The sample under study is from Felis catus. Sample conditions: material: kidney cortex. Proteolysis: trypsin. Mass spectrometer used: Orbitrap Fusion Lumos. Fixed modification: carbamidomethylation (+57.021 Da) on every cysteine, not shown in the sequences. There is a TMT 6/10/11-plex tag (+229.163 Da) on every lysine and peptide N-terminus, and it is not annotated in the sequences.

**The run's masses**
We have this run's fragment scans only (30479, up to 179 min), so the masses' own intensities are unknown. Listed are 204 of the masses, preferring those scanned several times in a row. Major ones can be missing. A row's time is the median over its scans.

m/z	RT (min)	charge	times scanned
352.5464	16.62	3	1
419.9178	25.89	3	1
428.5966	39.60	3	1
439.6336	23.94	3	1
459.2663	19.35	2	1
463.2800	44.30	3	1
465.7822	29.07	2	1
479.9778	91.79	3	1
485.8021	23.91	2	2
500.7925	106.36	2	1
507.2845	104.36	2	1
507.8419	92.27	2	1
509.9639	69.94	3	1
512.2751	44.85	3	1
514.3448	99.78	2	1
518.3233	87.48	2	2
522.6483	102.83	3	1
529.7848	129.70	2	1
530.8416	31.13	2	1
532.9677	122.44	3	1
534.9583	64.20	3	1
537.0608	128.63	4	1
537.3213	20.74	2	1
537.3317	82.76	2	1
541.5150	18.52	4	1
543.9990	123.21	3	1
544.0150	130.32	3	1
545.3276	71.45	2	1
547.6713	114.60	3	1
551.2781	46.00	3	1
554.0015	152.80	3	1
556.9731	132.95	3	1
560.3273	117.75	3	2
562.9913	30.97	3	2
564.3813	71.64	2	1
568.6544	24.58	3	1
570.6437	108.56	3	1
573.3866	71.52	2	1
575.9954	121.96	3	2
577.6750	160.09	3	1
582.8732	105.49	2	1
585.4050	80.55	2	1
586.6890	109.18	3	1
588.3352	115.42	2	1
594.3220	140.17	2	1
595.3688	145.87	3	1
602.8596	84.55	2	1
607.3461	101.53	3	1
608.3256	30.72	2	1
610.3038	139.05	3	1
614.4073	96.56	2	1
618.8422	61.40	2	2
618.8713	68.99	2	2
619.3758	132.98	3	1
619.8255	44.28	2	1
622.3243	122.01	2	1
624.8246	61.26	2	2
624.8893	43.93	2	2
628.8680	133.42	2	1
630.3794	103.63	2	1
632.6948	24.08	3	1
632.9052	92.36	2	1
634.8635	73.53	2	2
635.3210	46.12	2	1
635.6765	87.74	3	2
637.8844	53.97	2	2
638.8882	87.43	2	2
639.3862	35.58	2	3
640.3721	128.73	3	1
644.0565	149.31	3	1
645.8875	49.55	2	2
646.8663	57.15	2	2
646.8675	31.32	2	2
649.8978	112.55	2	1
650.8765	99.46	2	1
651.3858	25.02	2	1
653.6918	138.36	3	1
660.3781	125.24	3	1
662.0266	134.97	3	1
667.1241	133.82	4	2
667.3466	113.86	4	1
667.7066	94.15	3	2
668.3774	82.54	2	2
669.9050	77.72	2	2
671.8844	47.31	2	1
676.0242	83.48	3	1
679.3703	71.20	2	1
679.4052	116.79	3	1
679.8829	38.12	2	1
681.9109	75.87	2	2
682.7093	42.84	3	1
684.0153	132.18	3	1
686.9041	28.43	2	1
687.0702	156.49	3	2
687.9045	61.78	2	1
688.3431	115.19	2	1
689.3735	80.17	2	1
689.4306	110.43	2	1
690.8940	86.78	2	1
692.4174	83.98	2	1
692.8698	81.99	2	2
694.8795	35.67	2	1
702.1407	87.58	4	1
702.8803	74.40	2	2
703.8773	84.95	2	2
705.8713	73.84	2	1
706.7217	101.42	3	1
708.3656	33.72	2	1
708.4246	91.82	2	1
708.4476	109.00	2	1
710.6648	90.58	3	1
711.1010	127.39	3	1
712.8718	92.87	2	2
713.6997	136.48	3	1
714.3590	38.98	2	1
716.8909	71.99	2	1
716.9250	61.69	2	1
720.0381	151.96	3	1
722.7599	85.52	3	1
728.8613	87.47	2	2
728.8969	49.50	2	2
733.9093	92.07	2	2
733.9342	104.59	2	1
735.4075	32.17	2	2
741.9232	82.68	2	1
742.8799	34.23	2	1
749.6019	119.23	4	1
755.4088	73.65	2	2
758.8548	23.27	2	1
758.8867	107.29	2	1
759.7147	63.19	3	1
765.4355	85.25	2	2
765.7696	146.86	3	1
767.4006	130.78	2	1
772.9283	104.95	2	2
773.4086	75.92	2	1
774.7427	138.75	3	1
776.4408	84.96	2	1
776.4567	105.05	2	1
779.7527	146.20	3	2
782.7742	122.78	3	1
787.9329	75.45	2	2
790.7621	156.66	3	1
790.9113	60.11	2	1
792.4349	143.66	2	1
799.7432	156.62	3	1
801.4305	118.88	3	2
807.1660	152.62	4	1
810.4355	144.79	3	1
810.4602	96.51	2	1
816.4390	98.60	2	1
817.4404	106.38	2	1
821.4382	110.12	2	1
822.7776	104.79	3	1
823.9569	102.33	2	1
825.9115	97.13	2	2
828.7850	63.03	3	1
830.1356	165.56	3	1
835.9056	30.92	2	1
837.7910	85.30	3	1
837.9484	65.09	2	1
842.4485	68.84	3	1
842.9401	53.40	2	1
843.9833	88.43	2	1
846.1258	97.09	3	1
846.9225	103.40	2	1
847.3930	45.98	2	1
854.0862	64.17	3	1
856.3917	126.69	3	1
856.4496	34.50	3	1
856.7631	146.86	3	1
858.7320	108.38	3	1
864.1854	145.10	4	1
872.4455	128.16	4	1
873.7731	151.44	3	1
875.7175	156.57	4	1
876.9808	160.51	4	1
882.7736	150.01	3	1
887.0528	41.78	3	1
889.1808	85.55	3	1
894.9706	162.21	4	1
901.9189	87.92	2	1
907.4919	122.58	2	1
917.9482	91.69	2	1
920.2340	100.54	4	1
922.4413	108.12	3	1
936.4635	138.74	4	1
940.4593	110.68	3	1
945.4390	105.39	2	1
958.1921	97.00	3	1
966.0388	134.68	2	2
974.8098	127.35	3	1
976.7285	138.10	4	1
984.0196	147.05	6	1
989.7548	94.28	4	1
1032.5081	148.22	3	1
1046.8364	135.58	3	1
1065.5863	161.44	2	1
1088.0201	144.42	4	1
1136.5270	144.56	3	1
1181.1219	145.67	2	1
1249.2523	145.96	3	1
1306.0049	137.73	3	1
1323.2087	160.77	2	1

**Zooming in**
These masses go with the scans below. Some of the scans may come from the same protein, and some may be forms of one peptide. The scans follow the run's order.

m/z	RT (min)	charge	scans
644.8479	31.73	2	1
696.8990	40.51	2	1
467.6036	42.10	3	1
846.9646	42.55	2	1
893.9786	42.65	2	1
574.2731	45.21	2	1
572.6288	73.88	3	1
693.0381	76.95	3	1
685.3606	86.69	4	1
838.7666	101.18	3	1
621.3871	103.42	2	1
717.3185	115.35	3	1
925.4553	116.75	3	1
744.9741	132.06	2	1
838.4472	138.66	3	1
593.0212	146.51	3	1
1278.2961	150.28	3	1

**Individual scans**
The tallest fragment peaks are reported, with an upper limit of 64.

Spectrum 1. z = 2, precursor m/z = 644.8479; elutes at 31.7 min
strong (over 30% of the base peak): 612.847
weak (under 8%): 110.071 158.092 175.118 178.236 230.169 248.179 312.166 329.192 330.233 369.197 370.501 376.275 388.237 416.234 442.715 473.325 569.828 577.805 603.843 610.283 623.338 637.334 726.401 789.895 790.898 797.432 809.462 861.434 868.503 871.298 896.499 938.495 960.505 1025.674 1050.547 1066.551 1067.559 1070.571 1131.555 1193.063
Peaks accounted for:
175.118	y1
329.192	y3
416.234	b2
861.434	b7
960.505	b8
158.092	y1-NH3
312.166	y3-NH3
809.462	y9-CH4SO
726.401	b6-CH4SO
797.432	b7-CH4SO
896.499	b8-CH4SO
388.237	a2
612.847	parent-CH4SO^2+
230.169	cleaved tag
Matches:
  GEM[Oxidation]GLGAVPGR: very likely, 90%
Source protein: Hydroxypyruvate isomerase (putative) (HYI, A0ABI8AF89)

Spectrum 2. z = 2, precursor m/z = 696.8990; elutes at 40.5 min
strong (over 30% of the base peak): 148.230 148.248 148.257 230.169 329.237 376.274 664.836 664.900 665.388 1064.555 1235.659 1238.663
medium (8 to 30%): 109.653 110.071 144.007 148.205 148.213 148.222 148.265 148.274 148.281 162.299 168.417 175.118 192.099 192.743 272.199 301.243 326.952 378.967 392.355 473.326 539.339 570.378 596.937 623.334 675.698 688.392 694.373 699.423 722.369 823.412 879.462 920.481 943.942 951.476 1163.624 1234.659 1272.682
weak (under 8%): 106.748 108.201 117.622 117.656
Peaks accounted for:
376.274	y1
623.334	y3
694.373	y4
823.412	y5
951.476	y6
1064.555	y7
329.237	b1
570.378	b3
699.423	b4
301.243	a1
230.169	cleaved tag
Matches:
  VLQEASCK: near certain, 99%
Source protein: Coronin (CORO2B, A0ABI7Z424)

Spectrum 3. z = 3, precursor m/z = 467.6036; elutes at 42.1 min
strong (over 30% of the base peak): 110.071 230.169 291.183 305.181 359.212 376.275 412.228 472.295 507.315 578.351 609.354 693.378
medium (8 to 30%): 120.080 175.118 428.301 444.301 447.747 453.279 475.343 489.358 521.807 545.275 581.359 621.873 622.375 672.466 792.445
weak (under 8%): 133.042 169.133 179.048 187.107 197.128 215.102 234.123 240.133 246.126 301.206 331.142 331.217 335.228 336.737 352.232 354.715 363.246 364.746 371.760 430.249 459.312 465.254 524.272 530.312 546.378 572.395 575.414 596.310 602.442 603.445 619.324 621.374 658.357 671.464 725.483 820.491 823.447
Peaks accounted for:
376.275	y1
507.315	y2
578.351	y3
693.378	y4
792.445	y5
465.254	y6^2+
359.212	b1
472.295	b2
609.354	b3
305.181	b3^2+
354.715	b4^2+
823.447	b5
412.228	b5^2+
447.747	b6^2+
331.217	a1
444.301	a2
581.359	a3
187.107	int. VD-CO
215.102	int. VD
110.071	imm(H)
230.169	cleaved tag
Matches:
  EIHVDAMK: near certain, 99%
Source protein: Deoxynucleoside triphosphate triphosphohydrolase SAMHD1 (SAMHD1, M3WHZ0)

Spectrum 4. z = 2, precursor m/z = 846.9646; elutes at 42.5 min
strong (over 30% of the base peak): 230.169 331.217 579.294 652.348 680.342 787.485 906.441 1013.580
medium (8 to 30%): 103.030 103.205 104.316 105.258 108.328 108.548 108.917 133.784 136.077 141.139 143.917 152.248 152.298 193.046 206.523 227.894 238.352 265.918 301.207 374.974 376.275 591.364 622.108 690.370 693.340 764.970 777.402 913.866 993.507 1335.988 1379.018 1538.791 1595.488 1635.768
Peaks accounted for:
376.275	y1
591.364	y4
787.485	y6
1013.580	y8
331.217	b1
680.342	b4
777.402	b5
906.441	b6
652.348	a4
136.077	imm(Y)
230.169	cleaved tag
Matches:
  TYGEPEPVGASK: near certain, 99%
Source protein: LEM domain-containing protein (EMD, A0ABI7VTM4)

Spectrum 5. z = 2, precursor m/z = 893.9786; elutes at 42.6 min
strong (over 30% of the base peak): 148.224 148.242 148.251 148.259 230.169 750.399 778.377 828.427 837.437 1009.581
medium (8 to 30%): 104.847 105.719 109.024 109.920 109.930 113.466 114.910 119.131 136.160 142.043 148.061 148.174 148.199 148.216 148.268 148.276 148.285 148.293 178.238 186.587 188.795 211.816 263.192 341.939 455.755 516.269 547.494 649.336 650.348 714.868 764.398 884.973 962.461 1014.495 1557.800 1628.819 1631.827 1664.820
Peaks accounted for:
1009.581	y10
649.336	b5
778.377	b6
516.269	b8^2+
714.868	b13^2+
764.398	b14^2+
828.427	b15^2+
1014.495	b8-NH3
884.973	parent-H2O^2+
230.169	cleaved tag
Matches:
  SGSTSEPRPAGATVQL: likely, 70%
Source protein: Cystathionine beta-synthase (CBS, A0ABI7ZJQ5), if the peptide is right

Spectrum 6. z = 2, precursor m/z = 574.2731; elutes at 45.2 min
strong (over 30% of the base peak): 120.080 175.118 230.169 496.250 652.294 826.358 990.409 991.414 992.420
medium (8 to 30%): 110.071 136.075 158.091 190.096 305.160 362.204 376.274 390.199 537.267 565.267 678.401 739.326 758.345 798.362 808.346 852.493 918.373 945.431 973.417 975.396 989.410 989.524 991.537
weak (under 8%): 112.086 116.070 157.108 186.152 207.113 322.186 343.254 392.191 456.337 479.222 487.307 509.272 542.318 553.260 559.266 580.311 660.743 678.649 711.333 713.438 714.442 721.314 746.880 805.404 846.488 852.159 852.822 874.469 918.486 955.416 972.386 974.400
Peaks accounted for:
175.118	y1
322.186	y2
496.250	y4
758.345	y6
390.199	b1
537.267	b2
652.294	b3
739.326	b4
826.358	b5
973.417	b6
157.108	y1-H2O
158.091	y1-NH3
305.160	y2-NH3
392.191	y3-NH3
479.222	y4-NH3
721.314	b4-H2O
808.346	b5-H2O
955.416	b6-H2O
362.204	a1
509.272	a2
711.333	a4
798.362	a5
945.431	a6
565.267	parent-H2O^2+
112.086	imm(R-NH3)
120.080	imm(F)
230.169	cleaved tag
Matches:
  CFDSSFR: near certain, 99%
Source protein: Ectonucleotide pyrophosphatase/phosphodiesterase family member 3 (ENPP3, A0ABI7XG65)

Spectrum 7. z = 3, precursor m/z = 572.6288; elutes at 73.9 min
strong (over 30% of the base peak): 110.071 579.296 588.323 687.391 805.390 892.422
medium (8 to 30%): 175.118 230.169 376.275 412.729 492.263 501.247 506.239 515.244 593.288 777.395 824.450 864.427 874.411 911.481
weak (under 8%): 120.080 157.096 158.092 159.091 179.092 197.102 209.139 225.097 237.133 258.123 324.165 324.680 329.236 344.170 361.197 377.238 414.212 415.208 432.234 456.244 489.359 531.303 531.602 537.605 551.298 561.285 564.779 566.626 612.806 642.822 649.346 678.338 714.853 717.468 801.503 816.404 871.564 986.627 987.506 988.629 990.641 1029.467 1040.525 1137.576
Peaks accounted for:
175.118	y1
361.197	y2
432.234	y3
531.303	y4
588.323	y5
687.391	y6
824.450	y7
412.729	y7^2+
911.481	y8
456.244	y8^2+
1040.525	y9
1137.576	y10
612.806	y11^2+
377.238	b1
492.263	b2
579.296	b3
805.390	b5
892.422	b6
515.244	b7^2+
564.779	b8^2+
593.288	b9^2+
642.822	b10^2+
678.338	b11^2+
158.092	y1-NH3
344.170	y2-NH3
415.208	y3-NH3
561.285	b3-H2O
874.411	b6-H2O
506.239	b7-H2O^2+
551.298	a3
777.395	a5
864.427	a6
566.626	parent-H2O^3+
157.096	int. VG
197.102	int. SH-CO
209.139	int. HV-CO
225.097	int. SH
237.133	int. HV
258.123	int. AW
324.165	int. SHV
414.212	int. GVAW
110.071	imm(H)
120.080	imm(F)
159.091	imm(W)
230.169	cleaved tag
Matches:
  FDSPESHVGVAWR: near certain, 99%
Source protein: Cystathionine beta-synthase (CBS, A0ABI7ZJQ5)

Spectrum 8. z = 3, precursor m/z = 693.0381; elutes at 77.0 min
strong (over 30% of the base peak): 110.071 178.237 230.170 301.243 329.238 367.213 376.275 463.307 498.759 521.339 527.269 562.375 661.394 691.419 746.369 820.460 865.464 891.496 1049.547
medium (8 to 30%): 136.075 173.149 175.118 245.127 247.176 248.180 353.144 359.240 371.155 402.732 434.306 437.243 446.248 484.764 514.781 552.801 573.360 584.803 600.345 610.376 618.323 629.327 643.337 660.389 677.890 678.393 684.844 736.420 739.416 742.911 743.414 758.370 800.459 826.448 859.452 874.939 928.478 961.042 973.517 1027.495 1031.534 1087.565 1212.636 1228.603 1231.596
Peaks accounted for:
376.275	y1
463.307	y2
562.375	y3
691.419	y4
820.460	y5
891.496	y6
446.248	y6^2+
514.781	y7^2+
1212.636	y9
874.939	y13^2+
329.238	b1
573.360	b3
736.420	b4
865.464	b5
1049.547	b7
629.327	b9^2+
758.370	b11^2+
437.243	y6-H2O^2+
1031.534	b7-H2O
584.803	b8-H2O^2+
684.844	b10-H2O^2+
301.243	a1
245.127	int. PF
110.071	imm(H)
136.075	imm(Y)
230.170	cleaved tag
Matches:
  VPFYEPSHAEEVSK: near certain, 99%
Source protein: Ectonucleotide pyrophosphatase/phosphodiesterase family member 3 (ENPP3, A0ABI7XG65)

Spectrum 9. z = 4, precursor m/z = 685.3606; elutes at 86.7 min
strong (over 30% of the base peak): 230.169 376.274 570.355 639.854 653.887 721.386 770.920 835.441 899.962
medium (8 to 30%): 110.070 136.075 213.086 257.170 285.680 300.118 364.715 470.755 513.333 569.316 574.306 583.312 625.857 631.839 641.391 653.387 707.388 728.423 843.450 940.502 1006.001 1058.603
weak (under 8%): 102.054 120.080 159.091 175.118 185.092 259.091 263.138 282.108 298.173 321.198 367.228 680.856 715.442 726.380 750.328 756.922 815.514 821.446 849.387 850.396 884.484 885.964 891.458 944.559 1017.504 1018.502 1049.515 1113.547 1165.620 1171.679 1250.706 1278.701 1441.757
Peaks accounted for:
376.274	y1
513.333	y2
257.170	y2^2+
570.355	y3
285.680	y3^2+
641.391	y4
321.198	y4^2+
728.423	y5
364.715	y5^2+
843.450	y6
940.502	y7
470.755	y7^2+
1165.620	b8
583.312	b8^2+
1278.701	b9
639.854	b9^2+
1441.757	b10
721.386	b10^2+
770.920	b11^2+
835.441	b12^2+
899.962	b13^2+
1006.001	b15^2+
1049.515	b16^2+
1113.547	b18^2+
884.484	b6-NH3
574.306	b8-H2O^2+
1250.706	a9
680.856	parent-H2O^4+
185.092	int. PD-CO
213.086	int. PD
259.091	int. EE
263.138	int. YV
282.108	int. PDS-H2O
300.118	int. PDS
102.054	imm(E)
110.070	imm(H)
120.080	imm(F)
136.075	imm(Y)
230.169	cleaved tag
Matches:
  AERPAFYTIYVEEPDSAGHK: near certain, 99%
Source protein: Ectonucleotide pyrophosphatase/phosphodiesterase family member 3 (ENPP3, A0ABI7XG65)

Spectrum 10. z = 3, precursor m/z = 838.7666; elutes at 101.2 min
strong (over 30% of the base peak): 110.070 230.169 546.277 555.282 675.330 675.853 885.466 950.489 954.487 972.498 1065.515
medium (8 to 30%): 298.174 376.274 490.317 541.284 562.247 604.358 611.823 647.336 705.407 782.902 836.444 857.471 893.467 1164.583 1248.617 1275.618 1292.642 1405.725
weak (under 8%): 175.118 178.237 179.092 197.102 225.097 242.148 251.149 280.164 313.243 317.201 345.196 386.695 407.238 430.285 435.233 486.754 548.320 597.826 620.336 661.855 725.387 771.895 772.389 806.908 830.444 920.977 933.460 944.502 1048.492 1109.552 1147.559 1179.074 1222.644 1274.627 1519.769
Peaks accounted for:
376.274	y1
490.317	y2
604.358	y3
705.407	y4
836.444	y5
893.467	y6
950.489	y7
1065.515	y8
1164.583	y9
1292.642	y10
1405.725	y11
771.895	y12^2+
345.196	b1
562.247	b3
675.330	b4
772.389	b5
885.466	b6
972.498	b7
1109.552	b8
555.282	b8^2+
1222.644	b9
611.823	b9^2+
675.853	b10^2+
725.387	b11^2+
782.902	b12^2+
933.460	y7-NH3
1048.492	y8-NH3
1147.559	y9-NH3
1274.627	y10-H2O
1275.618	y10-NH3
954.487	b7-H2O
546.277	b8-H2O^2+
317.201	a1
647.336	a4
857.471	a6
944.502	a7
197.102	int. SH-CO
225.097	int. SH
242.148	int. LQ
251.149	int. HL
280.164	int. PLS-H2O
298.174	int. PLS
435.233	int. PLSH
548.320	int. PLSHL
110.070	imm(H)
230.169	cleaved tag
Matches:
  DCGIPLSHLQVDGGMTNNK: near certain, 99%
Source protein: glycerol kinase (GK, A0ABI7YSC8)

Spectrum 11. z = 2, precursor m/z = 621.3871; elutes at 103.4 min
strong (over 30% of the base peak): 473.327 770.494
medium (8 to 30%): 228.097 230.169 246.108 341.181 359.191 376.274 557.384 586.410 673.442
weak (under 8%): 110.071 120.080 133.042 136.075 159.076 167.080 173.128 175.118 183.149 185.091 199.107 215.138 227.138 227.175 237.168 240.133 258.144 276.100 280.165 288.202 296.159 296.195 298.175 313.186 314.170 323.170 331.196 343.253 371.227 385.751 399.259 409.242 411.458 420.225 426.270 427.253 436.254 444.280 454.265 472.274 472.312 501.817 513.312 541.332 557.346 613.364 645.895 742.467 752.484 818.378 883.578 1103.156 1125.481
Peaks accounted for: nothing assigned
Matches: no peptide assigned

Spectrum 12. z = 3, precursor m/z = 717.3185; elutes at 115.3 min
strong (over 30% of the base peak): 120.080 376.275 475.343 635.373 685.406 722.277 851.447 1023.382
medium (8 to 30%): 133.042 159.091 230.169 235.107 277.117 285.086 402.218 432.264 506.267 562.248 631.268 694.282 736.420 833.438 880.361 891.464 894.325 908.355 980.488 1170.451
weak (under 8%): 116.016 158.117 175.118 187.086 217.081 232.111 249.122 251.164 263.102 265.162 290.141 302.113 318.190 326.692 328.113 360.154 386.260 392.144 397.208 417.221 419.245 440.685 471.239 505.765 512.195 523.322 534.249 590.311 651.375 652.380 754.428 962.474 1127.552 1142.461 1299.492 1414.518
Peaks accounted for:
376.275	y1
475.343	y2
635.373	y3
318.190	y3^2+
736.420	y4
851.447	y5
980.488	y6
1127.552	y7
402.218	b2
562.248	b3
722.277	b4
908.355	b5
1023.382	b6
1170.451	b7
1299.492	b8
1414.518	b9
833.438	y5-H2O
417.221	y5-H2O^2+
962.474	y6-H2O
534.249	a3
694.282	a4
880.361	a5
1142.461	a7
217.081	int. DT
235.107	int. DF-CO
249.122	int. FE-CO
263.102	int. DF
277.117	int. FE
302.113	int. WD
392.144	int. DFE
120.080	imm(F)
133.042	imm(C(cam))
159.091	imm(W)
230.169	cleaved tag
Matches:
  GDCCWDFEDTCVK: near certain, 99%
Source protein: Ectonucleotide pyrophosphatase/phosphodiesterase family member 3 (ENPP3, A0ABI7XG65)

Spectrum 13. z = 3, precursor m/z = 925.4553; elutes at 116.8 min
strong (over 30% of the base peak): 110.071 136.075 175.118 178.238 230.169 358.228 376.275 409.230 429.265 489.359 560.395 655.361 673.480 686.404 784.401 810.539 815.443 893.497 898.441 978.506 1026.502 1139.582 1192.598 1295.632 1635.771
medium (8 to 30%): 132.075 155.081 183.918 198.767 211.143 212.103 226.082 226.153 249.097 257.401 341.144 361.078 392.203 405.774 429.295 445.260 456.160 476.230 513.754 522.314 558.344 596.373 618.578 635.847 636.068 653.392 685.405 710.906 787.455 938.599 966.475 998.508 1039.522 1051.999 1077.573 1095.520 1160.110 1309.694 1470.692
Peaks accounted for:
175.118	y1
409.230	y3
522.314	y4
966.475	y7
1095.520	y8
1295.632	y10
1635.771	y13
358.228	b1
429.265	b2
655.361	b4
784.401	b5
898.441	b6
1026.502	b7
1139.582	b8
392.203	y3-NH3
1051.999	y17-NH3^2+
998.508	a7
341.144	int. PNE
110.071	imm(H)
230.169	cleaved tag
Matches:
  QAPEENQLPNESLEEEWIPHR: near certain, 99%
Source protein: Platelet-activating factor acetylhydrolase (PAFAH2, A0ABI8APY9)

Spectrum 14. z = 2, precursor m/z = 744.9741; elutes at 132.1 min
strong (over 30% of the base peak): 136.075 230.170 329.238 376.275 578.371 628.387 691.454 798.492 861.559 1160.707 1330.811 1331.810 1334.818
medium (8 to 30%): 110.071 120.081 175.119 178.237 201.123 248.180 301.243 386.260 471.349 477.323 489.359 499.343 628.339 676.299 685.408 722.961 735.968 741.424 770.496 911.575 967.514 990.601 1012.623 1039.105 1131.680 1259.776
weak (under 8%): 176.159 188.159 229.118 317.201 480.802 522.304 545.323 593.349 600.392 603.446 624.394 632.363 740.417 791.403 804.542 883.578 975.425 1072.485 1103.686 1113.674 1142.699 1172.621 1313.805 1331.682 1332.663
Peaks accounted for:
376.275	y1
477.323	y2
578.371	y3
691.454	y4
804.542	y5
861.559	y6
990.601	y7
1103.686	y8
1160.707	y9
329.238	b1
386.260	b2
499.343	b3
628.387	b4
685.408	b5
798.492	b6
911.575	b7
1012.623	b8
1113.674	b9
1142.699	y9-H2O
301.243	a1
471.349	a3
600.392	a4
770.496	a6
883.578	a7
735.968	parent-H2O^2+
230.170	cleaved tag
Matches:
  VGLEGLLTTK: near certain, 99%
Source protein: Delta-1-pyrroline-5-carboxylate synthase (ALDH18A1, A0ABI7WVH9)

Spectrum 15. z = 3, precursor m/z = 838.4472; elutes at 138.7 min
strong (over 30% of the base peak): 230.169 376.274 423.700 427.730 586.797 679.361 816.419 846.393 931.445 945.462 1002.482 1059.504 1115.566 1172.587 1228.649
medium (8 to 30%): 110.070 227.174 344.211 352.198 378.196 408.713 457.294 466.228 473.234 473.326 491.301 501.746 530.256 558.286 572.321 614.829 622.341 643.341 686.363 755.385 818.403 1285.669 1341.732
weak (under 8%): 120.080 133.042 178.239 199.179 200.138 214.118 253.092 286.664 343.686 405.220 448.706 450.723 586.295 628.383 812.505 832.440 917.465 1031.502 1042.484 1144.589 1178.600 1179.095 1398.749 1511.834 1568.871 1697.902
Peaks accounted for:
376.274	y1
491.301	y2
622.341	y3
679.361	y4
816.419	y5
408.713	y5^2+
931.445	y6
466.228	y6^2+
1002.482	y7
501.746	y7^2+
1115.566	y8
558.286	y8^2+
1228.649	y9
614.829	y9^2+
1341.732	y10
1568.871	y12
344.211	b1
457.294	b2
572.321	b3
686.363	b4
846.393	b5
945.462	b6
1059.504	b7
1172.587	b8
1285.669	b9
1398.749	b10
1511.834	b11
1697.902	b13
1042.484	b7-NH3
818.403	a5
917.465	a6
1031.502	a7
1144.589	a8
832.440	parent-H2O^3+
199.179	int. II-CO
214.118	int. VN
227.174	int. II
253.092	int. DH
110.070	imm(H)
133.042	imm(C(cam))
230.169	cleaved tag
Matches:
  NLDNCVNIILLADHGMDK: near certain, 99%
Source protein: Ectonucleotide pyrophosphatase/phosphodiesterase family member 3 (ENPP3, A0ABI7XG65)

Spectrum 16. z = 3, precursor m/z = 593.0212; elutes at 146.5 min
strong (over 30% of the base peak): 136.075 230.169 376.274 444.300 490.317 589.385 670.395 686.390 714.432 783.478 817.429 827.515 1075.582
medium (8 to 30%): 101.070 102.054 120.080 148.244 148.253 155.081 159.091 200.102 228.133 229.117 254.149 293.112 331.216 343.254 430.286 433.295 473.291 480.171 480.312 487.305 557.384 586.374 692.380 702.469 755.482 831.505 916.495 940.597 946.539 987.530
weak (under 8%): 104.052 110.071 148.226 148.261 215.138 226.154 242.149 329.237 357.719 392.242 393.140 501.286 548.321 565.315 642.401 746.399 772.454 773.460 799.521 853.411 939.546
Peaks accounted for:
376.274	y1
490.317	y2
589.385	y3
702.469	y4
831.505	y5
331.216	b1
444.300	b2
670.395	b4
783.478	b5
946.539	b6
1075.582	b7
473.291	y2-NH3
642.401	a4
755.482	a5
293.112	int. YE
102.054	imm(E)
136.075	imm(Y)
230.169	cleaved tag
Matches:
  TLPELYELVNK: near certain, 99%
Source protein: Alpha-L-fucosidase (FUCA2, A0ABI7WXS8)

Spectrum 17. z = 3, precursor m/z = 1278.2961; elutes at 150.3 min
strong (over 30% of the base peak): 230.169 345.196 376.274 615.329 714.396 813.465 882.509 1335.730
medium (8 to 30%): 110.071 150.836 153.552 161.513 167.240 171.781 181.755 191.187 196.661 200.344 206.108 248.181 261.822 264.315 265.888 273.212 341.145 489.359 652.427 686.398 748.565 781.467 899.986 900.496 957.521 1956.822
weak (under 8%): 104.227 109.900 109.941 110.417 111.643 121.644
Peaks accounted for:
376.274	y1
489.359	y2
652.427	y3
781.467	y4
882.509	y5
1335.730	y9
345.196	b1
615.329	b4
714.396	b5
813.465	b6
900.496	b7
957.521	b8
686.398	a5
341.145	int. PNE
110.071	imm(H)
230.169	cleaved tag
Matches:
  N[Deamidated]GVNVVSGPVFDYNYDGHFDAPNEITEYIK: very likely, 90%
Source protein: Ectonucleotide pyrophosphatase/phosphodiesterase family member 3 (ENPP3, A0ABI7XG65)

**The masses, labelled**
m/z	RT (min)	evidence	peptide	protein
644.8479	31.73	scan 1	GEM[Oxidation]GLGAVPGR	HYI
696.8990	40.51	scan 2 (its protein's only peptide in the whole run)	VLQEASCK	CORO2B (rests on one peptide)
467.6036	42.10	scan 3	EIHVDAMK	SAMHD1
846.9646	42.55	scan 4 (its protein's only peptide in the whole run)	TYGEPEPVGASK	EMD (rests on one peptide)
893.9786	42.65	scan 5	SGSTSEPRPAGATVQL (uncertain)	CBS, if the peptide is right
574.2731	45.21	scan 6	CFDSSFR	ENPP3
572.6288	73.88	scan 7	FDSPESHVGVAWR	CBS
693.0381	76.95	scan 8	VPFYEPSHAEEVSK	ENPP3
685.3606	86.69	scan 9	AERPAFYTIYVEEPDSAGHK	ENPP3
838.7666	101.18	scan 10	DCGIPLSHLQVDGGMTNNK	glycerol kinase (A0ABI7YSC8)
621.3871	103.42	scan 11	unlabelled	-
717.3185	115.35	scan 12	GDCCWDFEDTCVK	ENPP3
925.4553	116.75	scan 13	QAPEENQLPNESLEEEWIPHR	PAFAH2
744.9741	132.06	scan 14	VGLEGLLTTK	ALDH18A1
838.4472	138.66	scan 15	NLDNCVNIILLADHGMDK	ENPP3
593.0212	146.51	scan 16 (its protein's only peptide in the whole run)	TLPELYELVNK	FUCA2 (rests on one peptide)
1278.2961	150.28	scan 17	N[Deamidated]GVNVVSGPVFDYNYDGHFDAPNEITEYIK	ENPP3

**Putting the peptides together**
- Scans 6, 8, 9, 12, 15 and 17: 6 peptides of Ectonucleotide pyrophosphatase/phosphodiesterase family member 3 (ENPP3, A0ABI7XG65). These scans cover residues 58-64, 79-91, 311-330, 360-377, 544-557 and 740-769 of its 874 residues.